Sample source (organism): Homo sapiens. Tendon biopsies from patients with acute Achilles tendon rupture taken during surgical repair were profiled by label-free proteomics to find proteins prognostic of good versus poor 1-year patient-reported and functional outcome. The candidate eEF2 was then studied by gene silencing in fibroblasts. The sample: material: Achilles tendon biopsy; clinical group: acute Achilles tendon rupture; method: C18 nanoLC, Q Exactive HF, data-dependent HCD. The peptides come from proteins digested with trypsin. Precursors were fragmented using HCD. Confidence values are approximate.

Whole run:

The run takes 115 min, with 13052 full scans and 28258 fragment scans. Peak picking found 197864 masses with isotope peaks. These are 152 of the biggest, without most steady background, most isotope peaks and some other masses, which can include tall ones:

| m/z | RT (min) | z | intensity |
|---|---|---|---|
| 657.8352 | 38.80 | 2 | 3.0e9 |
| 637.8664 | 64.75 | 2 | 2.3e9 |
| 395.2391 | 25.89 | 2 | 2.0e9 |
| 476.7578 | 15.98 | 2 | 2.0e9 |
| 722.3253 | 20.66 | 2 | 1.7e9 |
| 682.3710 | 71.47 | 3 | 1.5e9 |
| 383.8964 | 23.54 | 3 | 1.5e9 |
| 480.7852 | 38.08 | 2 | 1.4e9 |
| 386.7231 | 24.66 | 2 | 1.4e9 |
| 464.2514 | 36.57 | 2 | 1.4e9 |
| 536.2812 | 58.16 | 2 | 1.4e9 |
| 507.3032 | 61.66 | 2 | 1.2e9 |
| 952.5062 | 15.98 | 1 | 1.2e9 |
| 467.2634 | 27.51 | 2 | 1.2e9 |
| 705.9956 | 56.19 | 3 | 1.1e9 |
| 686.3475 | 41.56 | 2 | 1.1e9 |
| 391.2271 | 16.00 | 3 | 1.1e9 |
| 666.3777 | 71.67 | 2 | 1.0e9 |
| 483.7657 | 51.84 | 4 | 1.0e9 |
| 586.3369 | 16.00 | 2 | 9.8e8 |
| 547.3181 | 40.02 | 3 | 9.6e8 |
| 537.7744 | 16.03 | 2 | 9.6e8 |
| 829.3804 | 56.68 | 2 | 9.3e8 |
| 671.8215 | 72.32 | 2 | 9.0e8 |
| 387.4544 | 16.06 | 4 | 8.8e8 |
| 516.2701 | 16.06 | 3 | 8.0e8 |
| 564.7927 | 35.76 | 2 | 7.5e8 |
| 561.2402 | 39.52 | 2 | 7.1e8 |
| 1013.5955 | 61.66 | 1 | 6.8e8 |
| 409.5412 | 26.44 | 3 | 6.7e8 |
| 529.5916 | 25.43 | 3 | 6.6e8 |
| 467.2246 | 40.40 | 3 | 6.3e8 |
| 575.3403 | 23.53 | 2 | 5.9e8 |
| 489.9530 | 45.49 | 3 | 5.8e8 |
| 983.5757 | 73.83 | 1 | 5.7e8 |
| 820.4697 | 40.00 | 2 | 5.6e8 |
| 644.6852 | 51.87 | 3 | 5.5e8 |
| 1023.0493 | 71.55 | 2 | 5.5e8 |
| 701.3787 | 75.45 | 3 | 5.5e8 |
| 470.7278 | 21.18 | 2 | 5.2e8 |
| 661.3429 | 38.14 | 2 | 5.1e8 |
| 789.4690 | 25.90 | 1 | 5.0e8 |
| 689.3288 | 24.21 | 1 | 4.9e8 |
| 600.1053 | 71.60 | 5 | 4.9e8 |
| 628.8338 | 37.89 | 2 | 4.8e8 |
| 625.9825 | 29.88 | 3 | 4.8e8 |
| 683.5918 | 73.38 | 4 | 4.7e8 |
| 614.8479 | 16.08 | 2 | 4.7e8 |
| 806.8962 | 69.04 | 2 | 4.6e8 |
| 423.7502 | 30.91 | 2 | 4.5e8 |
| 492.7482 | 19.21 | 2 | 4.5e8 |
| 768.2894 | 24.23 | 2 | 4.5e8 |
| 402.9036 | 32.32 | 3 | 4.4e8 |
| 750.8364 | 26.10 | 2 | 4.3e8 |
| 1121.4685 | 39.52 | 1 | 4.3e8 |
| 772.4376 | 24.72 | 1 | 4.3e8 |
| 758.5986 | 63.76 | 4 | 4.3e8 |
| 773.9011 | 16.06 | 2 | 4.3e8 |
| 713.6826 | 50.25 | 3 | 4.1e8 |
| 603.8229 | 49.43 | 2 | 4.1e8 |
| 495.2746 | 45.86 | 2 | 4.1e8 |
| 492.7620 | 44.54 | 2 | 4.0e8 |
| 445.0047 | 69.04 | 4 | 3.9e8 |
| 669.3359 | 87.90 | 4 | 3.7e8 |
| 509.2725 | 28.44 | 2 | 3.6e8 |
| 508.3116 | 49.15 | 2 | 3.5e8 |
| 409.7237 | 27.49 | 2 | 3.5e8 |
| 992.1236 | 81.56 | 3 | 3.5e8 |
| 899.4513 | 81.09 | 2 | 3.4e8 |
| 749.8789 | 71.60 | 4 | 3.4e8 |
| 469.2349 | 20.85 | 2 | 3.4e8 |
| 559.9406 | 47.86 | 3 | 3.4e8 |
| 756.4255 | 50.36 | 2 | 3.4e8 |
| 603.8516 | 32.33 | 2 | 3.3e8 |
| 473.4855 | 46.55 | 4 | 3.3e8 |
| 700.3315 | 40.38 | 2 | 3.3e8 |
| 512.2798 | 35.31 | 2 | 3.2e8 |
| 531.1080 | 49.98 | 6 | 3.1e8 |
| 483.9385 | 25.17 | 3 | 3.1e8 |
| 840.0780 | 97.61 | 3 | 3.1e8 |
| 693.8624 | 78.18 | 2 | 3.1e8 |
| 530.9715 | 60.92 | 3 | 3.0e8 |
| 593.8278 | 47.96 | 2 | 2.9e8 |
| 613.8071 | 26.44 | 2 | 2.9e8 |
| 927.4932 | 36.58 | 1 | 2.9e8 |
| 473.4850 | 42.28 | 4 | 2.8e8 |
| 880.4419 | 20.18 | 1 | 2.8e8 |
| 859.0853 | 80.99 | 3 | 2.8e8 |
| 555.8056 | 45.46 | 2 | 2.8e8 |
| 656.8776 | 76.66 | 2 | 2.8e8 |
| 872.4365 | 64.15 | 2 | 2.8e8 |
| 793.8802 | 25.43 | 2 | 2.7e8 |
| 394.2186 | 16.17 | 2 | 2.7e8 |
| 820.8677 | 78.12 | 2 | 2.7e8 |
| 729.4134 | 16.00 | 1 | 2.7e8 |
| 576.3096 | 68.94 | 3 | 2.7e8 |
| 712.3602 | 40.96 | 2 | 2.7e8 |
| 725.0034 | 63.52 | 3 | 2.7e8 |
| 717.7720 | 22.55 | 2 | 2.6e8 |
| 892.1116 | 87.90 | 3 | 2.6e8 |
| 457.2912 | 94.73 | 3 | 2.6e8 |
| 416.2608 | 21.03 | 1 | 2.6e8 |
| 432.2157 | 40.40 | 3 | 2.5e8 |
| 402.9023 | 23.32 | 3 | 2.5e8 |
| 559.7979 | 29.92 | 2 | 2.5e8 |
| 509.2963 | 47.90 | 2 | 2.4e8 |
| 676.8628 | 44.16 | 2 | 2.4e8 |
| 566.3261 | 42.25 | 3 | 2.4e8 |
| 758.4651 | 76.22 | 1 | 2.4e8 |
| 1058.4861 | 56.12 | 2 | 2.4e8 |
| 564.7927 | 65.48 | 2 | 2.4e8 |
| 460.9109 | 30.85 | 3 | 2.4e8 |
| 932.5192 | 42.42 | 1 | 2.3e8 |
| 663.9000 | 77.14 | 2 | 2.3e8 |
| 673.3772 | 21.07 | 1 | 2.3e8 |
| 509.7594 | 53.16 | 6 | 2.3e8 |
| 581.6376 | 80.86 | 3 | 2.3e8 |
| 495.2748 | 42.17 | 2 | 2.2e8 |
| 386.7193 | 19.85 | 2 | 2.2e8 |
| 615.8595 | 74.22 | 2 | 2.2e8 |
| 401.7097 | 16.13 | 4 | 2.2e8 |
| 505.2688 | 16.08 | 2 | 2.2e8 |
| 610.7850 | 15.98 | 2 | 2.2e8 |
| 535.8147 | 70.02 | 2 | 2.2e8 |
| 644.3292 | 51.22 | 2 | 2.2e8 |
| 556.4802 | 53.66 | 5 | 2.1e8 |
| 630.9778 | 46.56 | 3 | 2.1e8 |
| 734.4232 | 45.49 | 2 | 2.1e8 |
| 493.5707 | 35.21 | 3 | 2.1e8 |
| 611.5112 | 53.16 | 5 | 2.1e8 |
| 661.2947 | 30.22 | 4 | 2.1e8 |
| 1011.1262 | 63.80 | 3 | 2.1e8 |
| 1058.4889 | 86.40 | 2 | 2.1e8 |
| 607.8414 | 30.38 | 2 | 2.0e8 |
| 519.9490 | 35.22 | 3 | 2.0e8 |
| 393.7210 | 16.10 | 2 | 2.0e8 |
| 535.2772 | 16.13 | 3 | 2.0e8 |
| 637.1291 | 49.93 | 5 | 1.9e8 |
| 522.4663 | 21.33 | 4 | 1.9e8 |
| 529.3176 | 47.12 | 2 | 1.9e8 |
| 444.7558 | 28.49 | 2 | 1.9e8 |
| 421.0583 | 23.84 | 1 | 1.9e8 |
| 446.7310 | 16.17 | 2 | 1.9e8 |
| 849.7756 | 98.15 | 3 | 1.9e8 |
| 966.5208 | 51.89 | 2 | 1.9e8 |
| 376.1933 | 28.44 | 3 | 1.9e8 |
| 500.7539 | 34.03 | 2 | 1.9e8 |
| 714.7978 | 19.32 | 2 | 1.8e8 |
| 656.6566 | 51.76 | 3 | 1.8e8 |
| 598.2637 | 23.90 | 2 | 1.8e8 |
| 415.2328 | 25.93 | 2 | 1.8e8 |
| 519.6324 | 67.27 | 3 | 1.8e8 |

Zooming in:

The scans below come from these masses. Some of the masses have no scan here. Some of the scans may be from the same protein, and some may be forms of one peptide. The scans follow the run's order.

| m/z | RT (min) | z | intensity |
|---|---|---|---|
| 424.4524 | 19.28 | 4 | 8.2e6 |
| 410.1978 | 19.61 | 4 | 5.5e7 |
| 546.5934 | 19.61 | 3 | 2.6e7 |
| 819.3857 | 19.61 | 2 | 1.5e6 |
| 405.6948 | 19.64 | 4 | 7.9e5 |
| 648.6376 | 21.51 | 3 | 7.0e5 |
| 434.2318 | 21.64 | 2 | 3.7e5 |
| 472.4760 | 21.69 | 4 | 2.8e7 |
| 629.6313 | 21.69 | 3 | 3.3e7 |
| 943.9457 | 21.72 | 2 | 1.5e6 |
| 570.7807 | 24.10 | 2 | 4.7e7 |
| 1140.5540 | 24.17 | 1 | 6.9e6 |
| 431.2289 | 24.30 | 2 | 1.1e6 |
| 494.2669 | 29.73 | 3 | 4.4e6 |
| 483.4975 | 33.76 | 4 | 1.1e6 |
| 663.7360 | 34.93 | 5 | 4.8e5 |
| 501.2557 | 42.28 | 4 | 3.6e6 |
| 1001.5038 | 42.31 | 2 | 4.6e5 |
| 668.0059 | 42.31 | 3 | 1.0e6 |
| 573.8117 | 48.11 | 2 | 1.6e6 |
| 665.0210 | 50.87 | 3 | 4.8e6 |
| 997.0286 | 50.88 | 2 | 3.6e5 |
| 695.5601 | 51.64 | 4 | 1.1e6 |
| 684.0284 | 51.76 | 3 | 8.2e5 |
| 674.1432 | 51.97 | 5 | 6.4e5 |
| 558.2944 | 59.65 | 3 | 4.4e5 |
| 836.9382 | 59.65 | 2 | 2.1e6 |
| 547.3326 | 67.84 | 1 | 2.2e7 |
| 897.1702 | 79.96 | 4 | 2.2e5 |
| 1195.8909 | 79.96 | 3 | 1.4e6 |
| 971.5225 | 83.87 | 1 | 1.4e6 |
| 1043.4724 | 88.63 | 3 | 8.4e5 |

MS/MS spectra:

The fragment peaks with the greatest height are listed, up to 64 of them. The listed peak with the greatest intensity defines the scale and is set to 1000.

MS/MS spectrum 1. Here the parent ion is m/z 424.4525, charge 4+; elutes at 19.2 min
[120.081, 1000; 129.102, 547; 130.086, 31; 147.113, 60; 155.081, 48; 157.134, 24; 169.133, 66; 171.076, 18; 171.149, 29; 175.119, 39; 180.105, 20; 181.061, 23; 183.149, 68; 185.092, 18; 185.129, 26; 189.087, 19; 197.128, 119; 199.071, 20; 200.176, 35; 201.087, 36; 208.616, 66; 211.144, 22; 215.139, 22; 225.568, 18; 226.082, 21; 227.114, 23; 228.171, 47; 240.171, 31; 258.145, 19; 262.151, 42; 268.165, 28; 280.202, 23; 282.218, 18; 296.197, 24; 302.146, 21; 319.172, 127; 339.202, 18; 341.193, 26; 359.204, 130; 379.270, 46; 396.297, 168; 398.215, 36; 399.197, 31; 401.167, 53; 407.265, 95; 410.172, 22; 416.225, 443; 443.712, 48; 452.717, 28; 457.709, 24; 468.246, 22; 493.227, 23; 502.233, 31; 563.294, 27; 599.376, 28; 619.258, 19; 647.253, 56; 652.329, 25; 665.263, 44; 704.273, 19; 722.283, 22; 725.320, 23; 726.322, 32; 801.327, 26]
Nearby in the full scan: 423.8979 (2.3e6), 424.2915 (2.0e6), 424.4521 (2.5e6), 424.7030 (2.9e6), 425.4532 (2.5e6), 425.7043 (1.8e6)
Assignment: unknown

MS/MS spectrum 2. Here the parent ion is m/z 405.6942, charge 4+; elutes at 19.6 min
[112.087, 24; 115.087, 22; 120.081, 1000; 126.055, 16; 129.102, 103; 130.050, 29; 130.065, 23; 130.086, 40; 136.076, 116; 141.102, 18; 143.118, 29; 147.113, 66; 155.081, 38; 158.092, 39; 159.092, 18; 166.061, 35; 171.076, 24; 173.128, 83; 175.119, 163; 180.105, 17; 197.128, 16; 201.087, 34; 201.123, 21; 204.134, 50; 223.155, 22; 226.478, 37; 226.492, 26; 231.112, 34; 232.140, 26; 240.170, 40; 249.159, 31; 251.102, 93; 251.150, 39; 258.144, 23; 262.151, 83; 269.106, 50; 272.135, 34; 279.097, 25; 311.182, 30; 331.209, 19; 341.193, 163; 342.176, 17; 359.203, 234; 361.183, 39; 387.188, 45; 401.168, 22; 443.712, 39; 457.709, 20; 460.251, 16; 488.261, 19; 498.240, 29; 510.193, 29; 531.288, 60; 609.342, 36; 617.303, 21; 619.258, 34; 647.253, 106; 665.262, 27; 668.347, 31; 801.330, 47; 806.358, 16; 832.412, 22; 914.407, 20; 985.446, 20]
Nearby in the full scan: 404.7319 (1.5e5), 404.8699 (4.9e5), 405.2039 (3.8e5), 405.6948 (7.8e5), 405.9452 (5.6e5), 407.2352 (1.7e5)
Assignment: ES(-h2o)SSHHPGIAEFPSR, long shot, 20%; or ESS(-h2o)SHHPGIAEFPSR, long shot, 20%; or ESSS(-h2o)HHPGIAEFPSR, long shot, 20%; or E(-h2o)SSSHHPGIAEFPSR, long shot, 15%
These differ only in where the modification sits.
Peak annotations for the first candidate: 175.119 -> y1, 262.151 -> y2, 359.203 -> y3, 180.105 -> y3²⁺, 510.193 -> b5, 647.253 -> b6, 801.330 -> b8, 401.168 -> b8²⁺, 914.407 -> b9, 457.709 -> b9²⁺, 985.446 -> b10, 158.092 -> y1-NH3, 341.193 -> y3-H2O, 342.176 -> y3-NH3, 488.261 -> y4-H2O, 617.303 -> y5-H2O, 171.076 -> a2, 619.258 -> a6, 155.081 -> int(PG), 201.087 -> int(AE), 112.087 -> imm. R-NH3, 120.081 -> imm. F

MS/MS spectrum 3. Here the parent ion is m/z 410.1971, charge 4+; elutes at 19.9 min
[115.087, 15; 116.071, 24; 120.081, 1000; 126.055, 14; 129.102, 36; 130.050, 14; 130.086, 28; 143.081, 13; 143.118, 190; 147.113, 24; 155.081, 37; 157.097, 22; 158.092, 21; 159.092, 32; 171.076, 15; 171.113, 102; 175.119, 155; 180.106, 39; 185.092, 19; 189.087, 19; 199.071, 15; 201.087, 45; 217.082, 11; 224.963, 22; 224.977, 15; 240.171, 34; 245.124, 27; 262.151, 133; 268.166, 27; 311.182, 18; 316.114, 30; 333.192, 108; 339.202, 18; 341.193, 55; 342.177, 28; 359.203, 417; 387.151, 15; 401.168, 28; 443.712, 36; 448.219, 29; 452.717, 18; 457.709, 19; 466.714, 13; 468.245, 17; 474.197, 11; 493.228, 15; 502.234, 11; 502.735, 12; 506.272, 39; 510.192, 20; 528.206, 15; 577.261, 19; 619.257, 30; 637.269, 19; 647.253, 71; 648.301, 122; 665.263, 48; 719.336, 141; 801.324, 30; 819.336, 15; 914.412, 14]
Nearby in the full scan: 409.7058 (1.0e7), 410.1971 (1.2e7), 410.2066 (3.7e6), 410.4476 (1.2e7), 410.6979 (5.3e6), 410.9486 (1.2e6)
Assignment: ESSSHHPGIAEFPSR, near certain, 99%
Peak annotations: 175.119 -> y1, 262.151 -> y2, 359.203 -> y3, 180.106 -> y3²⁺, 506.272 -> y4, 217.082 -> b2, 528.206 -> b5, 665.263 -> b6, 819.336 -> b8, 466.714 -> b9²⁺, 502.234 -> b10²⁺, 158.092 -> y1-NH3, 245.124 -> y2-NH3, 341.193 -> y3-H2O, 342.177 -> y3-NH3, 199.071 -> b2-H2O, 510.192 -> b5-H2O, 647.253 -> b6-H2O, 801.324 -> b8-H2O, 401.168 -> b8-H2O²⁺, 914.412 -> b9-H2O, 457.709 -> b9-H2O²⁺, 493.228 -> b10-H2O²⁺, 189.087 -> a2, 637.269 -> a6, 143.118 -> int(GI-CO), 155.081 -> int(PG), 157.097 -> int(PS-CO), 171.113 -> int(GI), 185.092 -> int(PS), 201.087 -> int(AE), 268.166 -> int(PGI), 339.202 -> int(PGIA), 468.245 -> int(PGIAE), 120.081 -> imm. F, 502.735 -> b10²⁺ isotope

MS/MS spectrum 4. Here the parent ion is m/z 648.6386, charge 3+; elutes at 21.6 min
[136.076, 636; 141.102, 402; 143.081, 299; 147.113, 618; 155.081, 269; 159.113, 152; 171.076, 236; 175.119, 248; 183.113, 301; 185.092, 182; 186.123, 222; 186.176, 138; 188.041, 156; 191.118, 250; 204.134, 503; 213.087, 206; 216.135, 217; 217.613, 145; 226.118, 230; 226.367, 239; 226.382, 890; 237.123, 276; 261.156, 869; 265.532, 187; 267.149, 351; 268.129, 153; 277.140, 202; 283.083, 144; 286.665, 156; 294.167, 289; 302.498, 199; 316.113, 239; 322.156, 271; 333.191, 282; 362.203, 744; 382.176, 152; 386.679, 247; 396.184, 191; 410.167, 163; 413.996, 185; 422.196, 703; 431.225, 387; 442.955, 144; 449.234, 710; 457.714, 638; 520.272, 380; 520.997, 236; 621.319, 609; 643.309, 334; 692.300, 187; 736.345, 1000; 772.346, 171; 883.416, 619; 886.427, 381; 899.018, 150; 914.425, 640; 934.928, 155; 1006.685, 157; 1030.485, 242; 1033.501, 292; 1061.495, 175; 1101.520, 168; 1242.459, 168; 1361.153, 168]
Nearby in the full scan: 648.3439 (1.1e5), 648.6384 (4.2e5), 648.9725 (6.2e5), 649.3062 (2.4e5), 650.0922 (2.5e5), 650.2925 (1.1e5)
Assignment: unidentified

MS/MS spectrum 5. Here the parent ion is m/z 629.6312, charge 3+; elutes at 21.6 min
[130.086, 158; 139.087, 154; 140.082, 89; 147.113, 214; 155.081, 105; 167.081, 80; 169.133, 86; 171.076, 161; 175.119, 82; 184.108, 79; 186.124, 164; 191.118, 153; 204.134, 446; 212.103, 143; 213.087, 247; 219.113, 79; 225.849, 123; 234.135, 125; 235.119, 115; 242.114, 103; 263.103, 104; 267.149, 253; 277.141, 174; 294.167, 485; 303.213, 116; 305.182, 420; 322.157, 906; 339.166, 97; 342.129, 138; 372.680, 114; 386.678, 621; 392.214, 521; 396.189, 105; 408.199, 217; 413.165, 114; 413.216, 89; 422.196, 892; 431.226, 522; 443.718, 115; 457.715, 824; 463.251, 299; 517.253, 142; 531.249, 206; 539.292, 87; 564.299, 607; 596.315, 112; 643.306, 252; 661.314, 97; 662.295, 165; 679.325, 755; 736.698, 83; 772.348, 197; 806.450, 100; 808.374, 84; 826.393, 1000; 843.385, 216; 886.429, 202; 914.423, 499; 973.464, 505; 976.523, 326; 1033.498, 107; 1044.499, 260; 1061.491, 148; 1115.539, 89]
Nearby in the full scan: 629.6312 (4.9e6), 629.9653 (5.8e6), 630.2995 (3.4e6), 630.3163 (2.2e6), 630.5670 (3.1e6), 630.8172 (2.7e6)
Assignment: HRHPDEAAFFDTASTGK, near certain, 99%
Peak annotations: 147.113 -> y1, 204.134 -> y2, 305.182 -> y3, 392.214 -> y4, 463.251 -> y5, 564.299 -> y6, 679.325 -> y7, 826.393 -> y8, 973.464 -> y9, 1044.499 -> y10, 1115.539 -> y11, 294.167 -> b2, 431.226 -> b3, 643.306 -> b5, 322.157 -> b5²⁺, 772.348 -> b6, 386.678 -> b6²⁺, 843.385 -> b7, 422.196 -> b7²⁺, 914.423 -> b8, 457.715 -> b8²⁺, 1061.491 -> b9, 531.249 -> b9²⁺, 662.295 -> b11²⁺, 130.086 -> y1-NH3, 186.124 -> y2-H2O, 661.314 -> y7-H2O, 277.141 -> b2-NH3, 413.216 -> b3-H2O, 886.429 -> a8, 1033.498 -> a9, 191.118 -> int(AF-CO), 213.087 -> int(PD), 219.113 -> int(AF), 235.119 -> int(HP), 263.103 -> int(FD), 342.129 -> int(PDE), 413.165 -> int(PDEA)

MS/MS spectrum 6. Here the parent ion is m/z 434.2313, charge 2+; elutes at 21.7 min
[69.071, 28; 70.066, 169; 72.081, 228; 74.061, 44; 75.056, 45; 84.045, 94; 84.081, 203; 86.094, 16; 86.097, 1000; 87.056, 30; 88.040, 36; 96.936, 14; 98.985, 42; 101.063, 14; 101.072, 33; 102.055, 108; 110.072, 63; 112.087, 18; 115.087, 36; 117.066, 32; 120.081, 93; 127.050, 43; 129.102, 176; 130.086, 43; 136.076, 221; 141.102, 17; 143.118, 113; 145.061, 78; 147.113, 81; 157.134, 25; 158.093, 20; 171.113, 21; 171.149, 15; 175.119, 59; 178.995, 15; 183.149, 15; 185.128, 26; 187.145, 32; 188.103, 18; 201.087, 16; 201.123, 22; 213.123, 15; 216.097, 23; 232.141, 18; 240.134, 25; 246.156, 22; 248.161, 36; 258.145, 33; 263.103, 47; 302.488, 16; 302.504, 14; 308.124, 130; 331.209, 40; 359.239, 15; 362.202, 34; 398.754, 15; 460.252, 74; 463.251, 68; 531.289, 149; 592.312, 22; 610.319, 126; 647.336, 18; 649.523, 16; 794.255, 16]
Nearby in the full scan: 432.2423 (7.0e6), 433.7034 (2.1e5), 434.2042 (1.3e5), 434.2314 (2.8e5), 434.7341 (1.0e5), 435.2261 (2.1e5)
Assignment: SGIFTNTK, near certain, 99%
Peak annotations: 147.113 -> y1, 248.161 -> y2, 362.202 -> y3, 463.251 -> y4, 610.319 -> y5, 145.061 -> b2, 258.145 -> b3, 129.102 -> y1-H2O, 130.086 -> y1-NH3, 592.312 -> y5-H2O, 127.050 -> b2-H2O, 240.134 -> b3-H2O, 117.066 -> a2, 74.061 -> imm. T, 84.081 -> imm. K-NH3, 86.097 -> imm. L/I, 87.056 -> imm. N, 120.081 -> imm. F

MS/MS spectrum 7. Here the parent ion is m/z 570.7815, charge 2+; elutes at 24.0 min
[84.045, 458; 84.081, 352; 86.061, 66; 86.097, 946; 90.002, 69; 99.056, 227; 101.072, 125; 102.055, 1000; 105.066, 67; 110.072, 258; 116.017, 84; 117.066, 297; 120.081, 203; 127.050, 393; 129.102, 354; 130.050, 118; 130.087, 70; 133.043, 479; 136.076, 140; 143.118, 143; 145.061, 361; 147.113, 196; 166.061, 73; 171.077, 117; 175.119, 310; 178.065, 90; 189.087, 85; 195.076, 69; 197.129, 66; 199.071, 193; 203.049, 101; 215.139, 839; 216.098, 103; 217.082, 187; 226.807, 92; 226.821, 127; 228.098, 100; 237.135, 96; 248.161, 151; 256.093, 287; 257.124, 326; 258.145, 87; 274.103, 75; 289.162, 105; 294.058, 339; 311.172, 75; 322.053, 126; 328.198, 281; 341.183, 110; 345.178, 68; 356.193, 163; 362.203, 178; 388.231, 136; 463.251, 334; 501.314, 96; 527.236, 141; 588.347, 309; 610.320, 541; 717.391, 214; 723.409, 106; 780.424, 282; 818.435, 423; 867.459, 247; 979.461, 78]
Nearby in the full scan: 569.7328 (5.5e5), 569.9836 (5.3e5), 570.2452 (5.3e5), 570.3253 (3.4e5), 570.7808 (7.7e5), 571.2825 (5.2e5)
Compared with scan 6, this peptide measures about 273.10 Da heavier. Recurring here: scan 6's y1, y2, y3, y4 and y5.
Assignment: GSESGIFTNTK, near certain, 99%
Peak annotations: 147.113 -> y1, 248.161 -> y2, 362.203 -> y3, 463.251 -> y4, 610.320 -> y5, 723.409 -> y6, 780.424 -> y7, 867.459 -> y8, 145.061 -> b2, 274.103 -> b3, 129.102 -> y1-H2O, 130.087 -> y1-NH3, 345.178 -> y3-NH3, 127.050 -> b2-H2O, 256.093 -> b3-H2O, 117.066 -> a2, 258.145 -> int(SGI), 84.045 -> imm. E-H2O, 84.081 -> imm. K-NH3, 86.097 -> imm. L/I, 102.055 -> imm. E, 120.081 -> imm. F

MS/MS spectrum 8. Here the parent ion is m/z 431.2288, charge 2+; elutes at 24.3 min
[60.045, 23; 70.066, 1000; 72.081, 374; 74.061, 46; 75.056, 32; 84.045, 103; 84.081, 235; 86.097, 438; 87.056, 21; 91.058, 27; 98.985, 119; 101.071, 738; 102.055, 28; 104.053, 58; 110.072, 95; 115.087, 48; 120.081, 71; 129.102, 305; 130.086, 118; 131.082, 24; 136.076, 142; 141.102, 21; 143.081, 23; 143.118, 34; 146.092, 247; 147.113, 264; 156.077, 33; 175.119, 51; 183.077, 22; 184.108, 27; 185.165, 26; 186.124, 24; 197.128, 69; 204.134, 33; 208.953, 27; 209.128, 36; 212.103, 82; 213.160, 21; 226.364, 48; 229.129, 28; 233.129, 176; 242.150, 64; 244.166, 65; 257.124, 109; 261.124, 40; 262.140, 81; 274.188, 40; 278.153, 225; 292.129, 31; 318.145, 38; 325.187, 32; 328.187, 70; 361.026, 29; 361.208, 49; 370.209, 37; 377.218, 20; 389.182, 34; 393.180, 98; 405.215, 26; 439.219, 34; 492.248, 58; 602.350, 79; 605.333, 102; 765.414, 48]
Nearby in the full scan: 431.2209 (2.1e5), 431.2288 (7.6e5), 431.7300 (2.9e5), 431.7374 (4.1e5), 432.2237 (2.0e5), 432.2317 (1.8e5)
Assignment: (cam)-AQLVDMK, likely, 75%
Peak annotations: 147.113 -> y1, 278.153 -> y2, 393.180 -> y3, 492.248 -> y4, 605.333 -> y5, 257.124 -> b2, 370.209 -> b3, 129.102 -> y1-H2O, 130.086 -> y1-NH3, 261.124 -> y2-NH3, 101.071 -> a1, 229.129 -> a2, 328.187 -> int(LVD), 72.081 -> imm. V, 84.045 -> imm. Q-NH3, 84.081 -> imm. K-NH3, 86.097 -> imm. L/I, 104.053 -> imm. M

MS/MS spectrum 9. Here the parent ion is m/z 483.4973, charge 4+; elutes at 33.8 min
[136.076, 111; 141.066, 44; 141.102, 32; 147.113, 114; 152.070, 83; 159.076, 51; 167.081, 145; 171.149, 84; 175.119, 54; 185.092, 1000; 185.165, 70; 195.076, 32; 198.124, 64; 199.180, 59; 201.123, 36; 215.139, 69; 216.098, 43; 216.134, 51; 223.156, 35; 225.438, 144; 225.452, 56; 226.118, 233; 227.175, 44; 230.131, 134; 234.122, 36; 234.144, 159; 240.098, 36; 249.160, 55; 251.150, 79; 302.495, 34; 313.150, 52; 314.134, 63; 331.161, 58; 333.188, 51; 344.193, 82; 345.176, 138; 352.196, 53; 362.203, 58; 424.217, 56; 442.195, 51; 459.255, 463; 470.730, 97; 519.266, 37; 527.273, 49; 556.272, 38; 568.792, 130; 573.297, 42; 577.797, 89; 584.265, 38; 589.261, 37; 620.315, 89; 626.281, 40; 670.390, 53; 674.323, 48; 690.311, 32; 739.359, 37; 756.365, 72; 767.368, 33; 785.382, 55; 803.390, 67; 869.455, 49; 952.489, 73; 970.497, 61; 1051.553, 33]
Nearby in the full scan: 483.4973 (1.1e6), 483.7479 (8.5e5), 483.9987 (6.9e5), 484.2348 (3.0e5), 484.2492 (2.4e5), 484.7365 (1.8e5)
Assignment: (cam)-TMEQFTIHLTVNPQSK, toss-up, 40%
Peak annotations: 147.113 -> y1, 234.144 -> y2, 362.203 -> y3, 459.255 -> y4, 230.131 -> y4²⁺, 573.297 -> y5, 159.076 -> b1, 785.382 -> b13²⁺, 216.134 -> y2-H2O, 344.193 -> y3-H2O, 345.176 -> y3-NH3, 556.272 -> y5-NH3, 313.150 -> int(PQS), 352.196 -> int(TIH)

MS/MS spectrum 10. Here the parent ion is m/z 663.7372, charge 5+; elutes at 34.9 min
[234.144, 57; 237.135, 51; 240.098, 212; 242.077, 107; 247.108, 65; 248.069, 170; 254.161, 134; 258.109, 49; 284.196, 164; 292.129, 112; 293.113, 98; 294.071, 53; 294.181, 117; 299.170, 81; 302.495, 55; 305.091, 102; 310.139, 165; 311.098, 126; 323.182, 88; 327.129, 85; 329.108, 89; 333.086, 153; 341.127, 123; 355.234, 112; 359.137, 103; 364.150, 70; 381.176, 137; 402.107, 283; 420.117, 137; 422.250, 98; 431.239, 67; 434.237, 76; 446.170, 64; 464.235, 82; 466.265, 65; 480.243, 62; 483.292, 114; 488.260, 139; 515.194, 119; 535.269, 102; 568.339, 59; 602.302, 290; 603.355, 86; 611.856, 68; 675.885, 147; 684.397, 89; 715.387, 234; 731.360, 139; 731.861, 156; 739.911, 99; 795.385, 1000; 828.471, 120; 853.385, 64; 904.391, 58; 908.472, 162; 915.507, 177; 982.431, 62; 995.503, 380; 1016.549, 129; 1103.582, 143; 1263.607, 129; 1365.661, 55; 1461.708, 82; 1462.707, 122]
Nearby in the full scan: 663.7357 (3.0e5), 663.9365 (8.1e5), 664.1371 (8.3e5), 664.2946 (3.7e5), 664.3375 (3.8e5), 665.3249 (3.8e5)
Assignment: KGHVLFRPTVSQQQSC(cam)PTC(cam)STSLLNGHFK, near certain, 99%
Peak annotations: 294.181 -> y2, 431.239 -> y3, 488.260 -> y4, 602.302 -> y5, 715.387 -> y6, 828.471 -> y7, 915.507 -> y8, 1016.549 -> y9, 1103.582 -> y10, 1263.607 -> y11, 1461.708 -> y13, 731.360 -> y13²⁺, 323.182 -> b3, 422.250 -> b4, 568.339 -> b10²⁺, 611.856 -> b11²⁺, 675.885 -> b12²⁺, 739.911 -> b13²⁺, 341.127 -> int(C(cam)PT-H2O), 359.137 -> int(C(cam)PT), 446.170 -> int(SC(cam)PT), 731.861 -> y13²⁺ isotope, 1462.707 -> y13 isotope

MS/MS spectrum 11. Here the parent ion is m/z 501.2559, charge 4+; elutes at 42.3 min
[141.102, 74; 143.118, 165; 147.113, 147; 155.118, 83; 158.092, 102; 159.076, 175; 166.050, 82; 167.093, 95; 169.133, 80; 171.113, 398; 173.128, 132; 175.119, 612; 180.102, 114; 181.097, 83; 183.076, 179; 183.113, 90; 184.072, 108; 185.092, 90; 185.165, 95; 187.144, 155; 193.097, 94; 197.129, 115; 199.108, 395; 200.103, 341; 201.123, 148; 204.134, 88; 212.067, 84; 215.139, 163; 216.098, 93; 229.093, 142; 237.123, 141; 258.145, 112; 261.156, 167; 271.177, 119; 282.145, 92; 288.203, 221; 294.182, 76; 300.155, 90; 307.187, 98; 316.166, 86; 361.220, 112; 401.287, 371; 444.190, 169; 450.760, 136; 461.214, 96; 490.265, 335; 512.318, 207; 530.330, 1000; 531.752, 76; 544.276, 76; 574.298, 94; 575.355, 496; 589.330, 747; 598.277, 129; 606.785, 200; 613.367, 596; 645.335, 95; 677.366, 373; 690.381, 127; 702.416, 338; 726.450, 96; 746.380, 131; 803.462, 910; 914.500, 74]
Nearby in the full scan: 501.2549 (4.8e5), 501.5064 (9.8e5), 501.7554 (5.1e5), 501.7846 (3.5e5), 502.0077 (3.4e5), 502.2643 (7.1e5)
Assignment: NNKDSHSLTTNIM(ox)EILR, very likely, 90%
Peak annotations: 175.119 -> y1, 288.203 -> y2, 401.287 -> y3, 530.330 -> y4, 677.366 -> y5, 229.093 -> b2, 606.785 -> b11²⁺, 158.092 -> y1-NH3, 271.177 -> y2-NH3, 512.318 -> y4-H2O, 613.367 -> y5-CH4SO, 726.450 -> y6-CH4SO, 212.067 -> b2-NH3

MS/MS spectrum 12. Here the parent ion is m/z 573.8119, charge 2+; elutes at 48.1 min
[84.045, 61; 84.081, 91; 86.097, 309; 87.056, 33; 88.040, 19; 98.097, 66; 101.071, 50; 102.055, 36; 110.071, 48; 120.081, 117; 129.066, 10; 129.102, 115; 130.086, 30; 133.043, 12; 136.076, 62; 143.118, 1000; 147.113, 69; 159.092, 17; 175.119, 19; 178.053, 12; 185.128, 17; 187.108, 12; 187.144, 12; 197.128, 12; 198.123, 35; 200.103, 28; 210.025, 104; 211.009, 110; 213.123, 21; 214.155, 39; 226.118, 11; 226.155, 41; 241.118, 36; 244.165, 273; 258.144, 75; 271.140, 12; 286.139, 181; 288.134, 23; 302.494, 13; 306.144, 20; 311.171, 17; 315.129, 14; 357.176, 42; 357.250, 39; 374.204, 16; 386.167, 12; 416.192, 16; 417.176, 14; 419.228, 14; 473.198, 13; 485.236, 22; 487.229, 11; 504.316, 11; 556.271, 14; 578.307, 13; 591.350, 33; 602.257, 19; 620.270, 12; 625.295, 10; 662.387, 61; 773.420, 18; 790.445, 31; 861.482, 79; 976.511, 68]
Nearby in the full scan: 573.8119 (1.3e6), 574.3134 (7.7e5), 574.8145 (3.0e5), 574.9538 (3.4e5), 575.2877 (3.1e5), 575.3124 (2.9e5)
Assignment: (cam)-LDAQASFLPK, very likely, 90%
Peak annotations: 147.113 -> y1, 244.165 -> y2, 357.250 -> y3, 504.316 -> y4, 591.350 -> y5, 662.387 -> y6, 790.445 -> y7, 861.482 -> y8, 976.511 -> y9, 286.139 -> b2, 357.176 -> b3, 485.236 -> b4, 556.271 -> b5, 129.102 -> y1-H2O, 130.086 -> y1-NH3, 226.155 -> y2-H2O, 773.420 -> y7-NH3, 625.295 -> b6-H2O, 143.118 -> a1, 258.144 -> a2, 200.103 -> int(AQ), 271.140 -> int(AQA), 288.134 -> int(ASF-H2O), 306.144 -> int(ASF), 315.129 -> int(DAQ), 386.167 -> int(DAQA), 419.228 -> int(ASFL), 84.045 -> imm. Q-NH3, 84.081 -> imm. K-NH3, 86.097 -> imm. L/I, 88.040 -> imm. D, 101.071 -> imm. Q, 120.081 -> imm. F

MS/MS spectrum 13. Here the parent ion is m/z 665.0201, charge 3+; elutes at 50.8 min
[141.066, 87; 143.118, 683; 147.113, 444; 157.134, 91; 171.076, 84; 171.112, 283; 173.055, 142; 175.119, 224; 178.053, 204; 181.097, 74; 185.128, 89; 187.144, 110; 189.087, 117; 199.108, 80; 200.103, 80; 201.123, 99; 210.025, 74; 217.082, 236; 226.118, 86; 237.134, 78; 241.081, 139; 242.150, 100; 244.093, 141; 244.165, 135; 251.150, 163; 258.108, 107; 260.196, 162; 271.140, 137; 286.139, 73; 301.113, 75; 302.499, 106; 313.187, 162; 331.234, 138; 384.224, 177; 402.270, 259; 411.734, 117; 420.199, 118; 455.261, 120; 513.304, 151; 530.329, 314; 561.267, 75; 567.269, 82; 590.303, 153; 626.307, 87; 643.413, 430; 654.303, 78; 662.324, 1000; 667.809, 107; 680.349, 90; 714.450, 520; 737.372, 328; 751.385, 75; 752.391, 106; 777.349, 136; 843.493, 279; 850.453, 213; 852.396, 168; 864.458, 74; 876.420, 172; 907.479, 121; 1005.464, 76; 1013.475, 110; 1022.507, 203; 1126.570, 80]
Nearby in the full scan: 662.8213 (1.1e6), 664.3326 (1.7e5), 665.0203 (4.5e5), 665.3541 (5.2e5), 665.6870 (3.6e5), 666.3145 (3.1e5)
Assignment: AVGPHQFLGDQEAIQAAIK, near certain, 99%
Peak annotations: 147.113 -> y1, 260.196 -> y2, 331.234 -> y3, 402.270 -> y4, 530.329 -> y5, 643.413 -> y6, 714.450 -> y7, 843.493 -> y8, 171.112 -> b2, 590.303 -> b6, 737.372 -> b7, 850.453 -> b8, 907.479 -> b9, 1022.507 -> b10, 513.304 -> y5-NH3, 1126.570 -> y11-NH3, 567.269 -> b11-NH3²⁺, 143.118 -> a2, 157.134 -> int(AI-CO), 173.055 -> int(GD), 185.128 -> int(AI), 200.103 -> int(QA), 242.150 -> int(IQ), 244.093 -> int(DQ), 258.108 -> int(QE), 271.140 -> int(QAA), 286.139 -> int(LGD), 301.113 -> int(GDQ), 313.187 -> int(AIQ), 384.224 -> int(AIQA), 420.199 -> int(GPHQ), 680.349 -> int(PHQFLG)

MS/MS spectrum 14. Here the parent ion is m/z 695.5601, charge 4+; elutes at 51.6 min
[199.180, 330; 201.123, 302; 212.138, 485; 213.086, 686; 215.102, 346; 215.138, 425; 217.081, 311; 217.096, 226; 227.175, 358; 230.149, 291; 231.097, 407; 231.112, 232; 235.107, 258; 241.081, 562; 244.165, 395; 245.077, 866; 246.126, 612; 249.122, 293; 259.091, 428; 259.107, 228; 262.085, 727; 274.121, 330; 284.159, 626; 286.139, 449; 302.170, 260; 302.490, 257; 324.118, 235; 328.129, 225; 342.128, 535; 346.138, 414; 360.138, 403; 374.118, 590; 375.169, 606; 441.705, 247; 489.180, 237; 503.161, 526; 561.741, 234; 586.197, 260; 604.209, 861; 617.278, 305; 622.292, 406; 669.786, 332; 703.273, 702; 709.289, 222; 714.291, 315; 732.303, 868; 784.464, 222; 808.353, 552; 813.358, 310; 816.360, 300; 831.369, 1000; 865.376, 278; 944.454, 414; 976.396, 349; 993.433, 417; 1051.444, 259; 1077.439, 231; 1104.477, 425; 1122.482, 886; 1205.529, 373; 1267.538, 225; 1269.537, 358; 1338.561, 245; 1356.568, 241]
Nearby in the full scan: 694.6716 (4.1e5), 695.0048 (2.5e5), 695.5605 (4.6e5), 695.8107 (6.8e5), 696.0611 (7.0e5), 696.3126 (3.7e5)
Assignment: none found

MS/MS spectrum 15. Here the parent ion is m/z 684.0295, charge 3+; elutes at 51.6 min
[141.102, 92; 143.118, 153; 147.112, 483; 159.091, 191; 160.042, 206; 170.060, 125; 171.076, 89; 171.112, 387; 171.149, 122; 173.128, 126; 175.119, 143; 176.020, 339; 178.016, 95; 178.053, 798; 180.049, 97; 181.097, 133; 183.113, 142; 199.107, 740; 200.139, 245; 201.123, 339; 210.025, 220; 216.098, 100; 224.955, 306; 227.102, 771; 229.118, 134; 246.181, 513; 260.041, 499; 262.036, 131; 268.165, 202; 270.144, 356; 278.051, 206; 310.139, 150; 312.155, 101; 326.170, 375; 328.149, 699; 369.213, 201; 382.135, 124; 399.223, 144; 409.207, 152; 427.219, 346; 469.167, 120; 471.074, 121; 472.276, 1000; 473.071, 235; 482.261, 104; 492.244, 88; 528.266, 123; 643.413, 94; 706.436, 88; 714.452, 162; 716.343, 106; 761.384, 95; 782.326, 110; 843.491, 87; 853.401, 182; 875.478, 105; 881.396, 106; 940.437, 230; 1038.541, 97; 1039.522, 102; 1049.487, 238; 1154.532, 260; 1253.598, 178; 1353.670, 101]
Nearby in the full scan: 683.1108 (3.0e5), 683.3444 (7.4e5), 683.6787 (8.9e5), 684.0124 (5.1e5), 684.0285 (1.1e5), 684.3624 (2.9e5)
Assignment: AVGPH(cam)QFLGDQEAIQAAIK, long shot, 25%; or (cam)-AVGPHQFLGDQEAIQAAIK, long shot, 5%; or AVGPHQFLGD(cam)QEAIQAAIK, long shot, 5%
These differ only in where the modification sits.
Peak annotations for the first candidate: 147.112 -> y1, 643.413 -> y6, 714.452 -> y7, 843.491 -> y8, 171.112 -> b2, 143.118 -> a2, 200.139 -> a3

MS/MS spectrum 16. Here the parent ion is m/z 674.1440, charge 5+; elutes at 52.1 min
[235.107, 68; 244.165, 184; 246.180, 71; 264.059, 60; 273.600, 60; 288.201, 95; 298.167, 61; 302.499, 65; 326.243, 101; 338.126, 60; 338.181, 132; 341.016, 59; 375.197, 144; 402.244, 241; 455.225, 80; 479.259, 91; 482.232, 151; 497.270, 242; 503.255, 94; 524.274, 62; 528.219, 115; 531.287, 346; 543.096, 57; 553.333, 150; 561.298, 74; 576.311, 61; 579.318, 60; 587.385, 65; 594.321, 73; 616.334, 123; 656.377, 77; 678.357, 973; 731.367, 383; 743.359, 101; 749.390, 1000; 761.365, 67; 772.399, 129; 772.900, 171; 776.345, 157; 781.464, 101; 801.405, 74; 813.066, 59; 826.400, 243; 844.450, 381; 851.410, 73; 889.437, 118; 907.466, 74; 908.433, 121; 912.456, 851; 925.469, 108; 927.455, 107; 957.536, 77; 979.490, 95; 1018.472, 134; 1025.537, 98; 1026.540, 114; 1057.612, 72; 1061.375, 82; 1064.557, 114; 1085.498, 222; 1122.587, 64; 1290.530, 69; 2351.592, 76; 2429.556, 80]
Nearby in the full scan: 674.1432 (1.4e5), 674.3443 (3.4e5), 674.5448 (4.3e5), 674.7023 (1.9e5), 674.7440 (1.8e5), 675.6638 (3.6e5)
Assignment: KTAFQISMAKPRPNSAEESNGPIYAFENLR, very likely, 90%
Peak annotations: 288.201 -> y2, 402.244 -> y3, 531.287 -> y4, 678.357 -> y5, 749.390 -> y6, 375.197 -> y6²⁺, 912.456 -> y7, 1025.537 -> y8, 1122.587 -> y9, 576.311 -> b5, 907.466 -> b8, 1026.540 -> y8 isotope

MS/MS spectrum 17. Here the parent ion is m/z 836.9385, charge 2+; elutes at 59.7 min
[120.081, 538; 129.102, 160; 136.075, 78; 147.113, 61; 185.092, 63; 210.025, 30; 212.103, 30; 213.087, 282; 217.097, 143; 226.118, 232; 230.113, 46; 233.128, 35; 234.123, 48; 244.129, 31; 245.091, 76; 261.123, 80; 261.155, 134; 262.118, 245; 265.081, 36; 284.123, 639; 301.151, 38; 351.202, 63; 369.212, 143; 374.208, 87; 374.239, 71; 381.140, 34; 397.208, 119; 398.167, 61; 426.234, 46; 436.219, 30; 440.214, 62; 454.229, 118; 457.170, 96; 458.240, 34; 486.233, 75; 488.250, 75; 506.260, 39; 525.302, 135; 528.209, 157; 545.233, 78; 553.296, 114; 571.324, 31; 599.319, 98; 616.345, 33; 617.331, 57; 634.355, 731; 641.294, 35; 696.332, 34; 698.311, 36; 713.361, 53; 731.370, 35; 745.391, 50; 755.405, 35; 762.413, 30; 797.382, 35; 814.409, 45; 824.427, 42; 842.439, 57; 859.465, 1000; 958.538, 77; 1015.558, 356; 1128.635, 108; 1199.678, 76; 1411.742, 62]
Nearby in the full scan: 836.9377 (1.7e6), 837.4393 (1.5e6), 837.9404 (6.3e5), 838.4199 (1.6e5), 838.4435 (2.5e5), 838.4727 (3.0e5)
Assignment: FNPN(deam)AIGVPQPYLNK, very likely, 85%
Peak annotations: 147.113 -> y1, 261.155 -> y2, 374.239 -> y3, 634.355 -> y5, 762.413 -> y6, 859.465 -> y7, 958.538 -> y8, 1015.558 -> y9, 1128.635 -> y10, 1199.678 -> y11, 262.118 -> b2, 545.233 -> b5, 814.409 -> b8, 129.102 -> y1-H2O, 244.129 -> y2-NH3, 617.331 -> y5-NH3, 745.391 -> y6-NH3, 842.439 -> y7-NH3, 245.091 -> b2-NH3, 457.170 -> b4-NH3, 528.209 -> b5-NH3, 641.294 -> b6-NH3, 698.311 -> b7-NH3, 797.382 -> b8-NH3, 234.123 -> a2, 185.092 -> int(PN(deam)-CO), 212.103 -> int(NP), 213.087 -> int(PN(deam)), 226.118 -> int(PQ), 233.128 -> int(PY-CO), 261.123 -> int(PY), 284.123 -> int(PN(deam)A), 374.208 -> int(PYL), 397.208 -> int(PN(deam)AI), 398.167 -> int(NPN(deam)A), 454.229 -> int(PN(deam)AIG), 486.233 -> int(PQPY), 488.250 -> int(PYLN), 553.296 -> int(PN(deam)AIGV), 599.319 -> int(PQPYL), 713.361 -> int(PQPYLN), 120.081 -> imm. F, 136.075 -> imm. Y

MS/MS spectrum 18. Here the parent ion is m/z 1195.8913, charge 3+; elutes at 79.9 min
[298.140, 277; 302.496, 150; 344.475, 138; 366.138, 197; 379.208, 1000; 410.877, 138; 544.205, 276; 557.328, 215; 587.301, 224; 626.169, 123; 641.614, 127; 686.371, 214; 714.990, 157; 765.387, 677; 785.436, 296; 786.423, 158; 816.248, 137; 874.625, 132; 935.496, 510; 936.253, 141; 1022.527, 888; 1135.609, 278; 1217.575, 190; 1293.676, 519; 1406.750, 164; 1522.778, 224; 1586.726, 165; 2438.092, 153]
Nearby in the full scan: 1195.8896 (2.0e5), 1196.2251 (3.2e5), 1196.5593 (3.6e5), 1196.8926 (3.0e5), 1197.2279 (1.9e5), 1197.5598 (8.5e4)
Assignment: EVTKEVVTSEDGSDC(cam)PEAMDLGTLSGIGTLDGFR, very likely, 90%
Peak annotations: 379.208 -> y3, 765.387 -> y7, 935.496 -> y9, 1022.527 -> y10, 1135.609 -> y11, 1293.676 -> y13, 1406.750 -> y14, 587.301 -> b5, 686.371 -> b6, 785.436 -> b7, 1217.575 -> b11, 298.140 -> int(PEA), 544.205 -> int(PEAMD)

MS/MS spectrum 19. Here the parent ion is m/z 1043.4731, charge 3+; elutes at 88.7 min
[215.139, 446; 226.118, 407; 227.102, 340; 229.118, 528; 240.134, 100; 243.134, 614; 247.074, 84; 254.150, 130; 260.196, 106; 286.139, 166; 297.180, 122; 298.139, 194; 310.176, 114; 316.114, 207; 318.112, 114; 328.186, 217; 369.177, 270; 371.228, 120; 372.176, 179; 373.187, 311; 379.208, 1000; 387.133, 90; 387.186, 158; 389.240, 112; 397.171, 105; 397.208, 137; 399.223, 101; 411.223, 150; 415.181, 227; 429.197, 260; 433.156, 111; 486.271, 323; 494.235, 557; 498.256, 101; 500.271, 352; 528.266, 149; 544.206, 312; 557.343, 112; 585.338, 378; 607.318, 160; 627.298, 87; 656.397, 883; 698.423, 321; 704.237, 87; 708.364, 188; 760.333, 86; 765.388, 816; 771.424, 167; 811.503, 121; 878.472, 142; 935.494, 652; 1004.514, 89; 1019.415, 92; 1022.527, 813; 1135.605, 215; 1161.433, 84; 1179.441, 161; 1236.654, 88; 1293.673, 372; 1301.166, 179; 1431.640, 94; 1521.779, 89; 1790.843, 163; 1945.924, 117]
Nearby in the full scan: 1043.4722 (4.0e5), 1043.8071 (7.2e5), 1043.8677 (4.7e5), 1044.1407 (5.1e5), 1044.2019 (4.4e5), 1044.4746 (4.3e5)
Against scan 18, this peptide measures about 457.25 Da lighter. Shared peaks include that scan's y3, y7, y9, y10, y11 and y13. Moved by the same mass: that scan's b6 to 229.118 (b2 here), b7 to 328.186 (b3 here), b11 to 760.333 (b7 here).
Assignment: EVVTSEDGSDC(cam)PEAMDLGTLSGIGTLDGFR, near certain, 99%
Peak annotations: 379.208 -> y3, 494.235 -> y4, 607.318 -> y5, 708.364 -> y6, 765.388 -> y7, 878.472 -> y8, 935.494 -> y9, 1022.527 -> y10, 1135.605 -> y11, 1236.654 -> y12, 1293.673 -> y13, 1521.779 -> y15, 229.118 -> b2, 328.186 -> b3, 760.333 -> b7, 1019.415 -> b10, 1179.441 -> b11, 1004.514 -> y10-H2O, 310.176 -> b3-H2O, 411.223 -> b4-H2O, 498.256 -> b5-H2O, 627.298 -> b6-H2O, 1161.433 -> b11-H2O, 215.139 -> int(TL), 227.102 -> int(PE), 247.074 -> int(MD), 286.139 -> int(DLG), 298.139 -> int(PEA), 318.112 -> int(AMD), 371.228 -> int(LSGI), 387.133 -> int(C(cam)PE), 387.186 -> int(DLGT), 433.156 -> int(TSED), 544.206 -> int(PEAMD)
Likely co-fragmented peptide: IEEGVPQFLVLISSGKSDDEVDDPAVELK (3+), giving 243.134 -> b2, 260.196 -> y2, 372.176 -> b3, 389.240 -> y3, 429.197 -> b4, 528.266 -> b5, 656.397 -> y6, 771.424 -> y7, 1431.640 -> y13

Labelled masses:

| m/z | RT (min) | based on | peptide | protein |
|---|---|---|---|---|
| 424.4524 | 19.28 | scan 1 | no label | - |
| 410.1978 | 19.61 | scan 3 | ESSSHHPGIAEFPSR | FGA |
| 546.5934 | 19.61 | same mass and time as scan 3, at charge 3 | ESSSHHPGIAEFPSR | FGA |
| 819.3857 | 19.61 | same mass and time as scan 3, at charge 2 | ESSSHHPGIAEFPSR | FGA |
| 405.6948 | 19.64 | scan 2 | ES(-h2o)SSHHPGIAEFPSR (only a guess) | FGA, if the peptide is right |
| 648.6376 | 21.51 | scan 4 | no label | - |
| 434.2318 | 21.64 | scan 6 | SGIFTNTK | FGA |
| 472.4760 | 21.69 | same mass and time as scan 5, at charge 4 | HRHPDEAAFFDTASTGK | FGA |
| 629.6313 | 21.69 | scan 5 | HRHPDEAAFFDTASTGK | FGA |
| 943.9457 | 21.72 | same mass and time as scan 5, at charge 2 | HRHPDEAAFFDTASTGK | FGA |
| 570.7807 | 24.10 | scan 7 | GSESGIFTNTK | FGA |
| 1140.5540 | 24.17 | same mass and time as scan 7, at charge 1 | GSESGIFTNTK | FGA |
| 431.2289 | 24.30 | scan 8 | (cam)-AQLVDMK (uncertain) | FGA, if the peptide is right |
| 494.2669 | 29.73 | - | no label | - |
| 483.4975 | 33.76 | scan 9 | (cam)-TMEQFTIHLTVNPQSK (only a guess) | ITIH1, if the peptide is right |
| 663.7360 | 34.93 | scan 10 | KGHVLFRPTVSQQQSC(cam)PTC(cam)STSLLNGHFK | ITIH1 |
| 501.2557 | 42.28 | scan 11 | NNKDSHSLTTNIM(ox)EILR | FGA |
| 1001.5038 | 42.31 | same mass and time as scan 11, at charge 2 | NNKDSHSLTTNIM(ox)EILR | FGA |
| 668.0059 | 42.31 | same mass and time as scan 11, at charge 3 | NNKDSHSLTTNIM(ox)EILR | FGA |
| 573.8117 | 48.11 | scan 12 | (cam)-LDAQASFLPK | ITIH1 |
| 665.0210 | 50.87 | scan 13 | AVGPHQFLGDQEAIQAAIK | BPGM |
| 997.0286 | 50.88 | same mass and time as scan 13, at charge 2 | AVGPHQFLGDQEAIQAAIK | BPGM |
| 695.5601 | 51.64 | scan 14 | no label | - |
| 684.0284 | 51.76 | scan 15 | AVGPH(cam)QFLGDQEAIQAAIK (only a guess) | BPGM, if the peptide is right |
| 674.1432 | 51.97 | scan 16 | KTAFQISMAKPRPNSAEESNGPIYAFENLR | CILP |
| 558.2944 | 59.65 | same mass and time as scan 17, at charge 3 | FNPN(deam)AIGVPQPYLNK | CILP |
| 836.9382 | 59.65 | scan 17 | FNPN(deam)AIGVPQPYLNK | CILP |
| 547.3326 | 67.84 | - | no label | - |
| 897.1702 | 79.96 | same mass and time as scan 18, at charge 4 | EVTKEVVTSEDGSDC(cam)PEAMDLGTLSGIGTLDGFR | FGA |
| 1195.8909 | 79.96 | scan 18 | EVTKEVVTSEDGSDC(cam)PEAMDLGTLSGIGTLDGFR | FGA |
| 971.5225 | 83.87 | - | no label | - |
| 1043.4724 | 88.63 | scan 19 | EVVTSEDGSDC(cam)PEAMDLGTLSGIGTLDGFR | FGA |

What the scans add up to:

- Scans 3, 5, 6, 7, 11, 18 and 19: 7 peptides of Fibrinogen alpha chain (FGA, P02671). These scans cover residues 98-114, 477-527 and 548-573 of its 866 residues. Scans 2 and 8 may belong here too.
- Scans 10 and 12: 2 peptides of Inter-alpha-trypsin inhibitor heavy chain H1 (ITIH1, P19827). These scans cover residues 205-214 and 229-257 of its 911 residues. Scan 9 may belong here too.
- Scans 16 and 17: 2 peptides of Cartilage intermediate layer protein 1 (CILP, O75339). These scans cover residues 842-856 and 871-900 of its 1184 residues.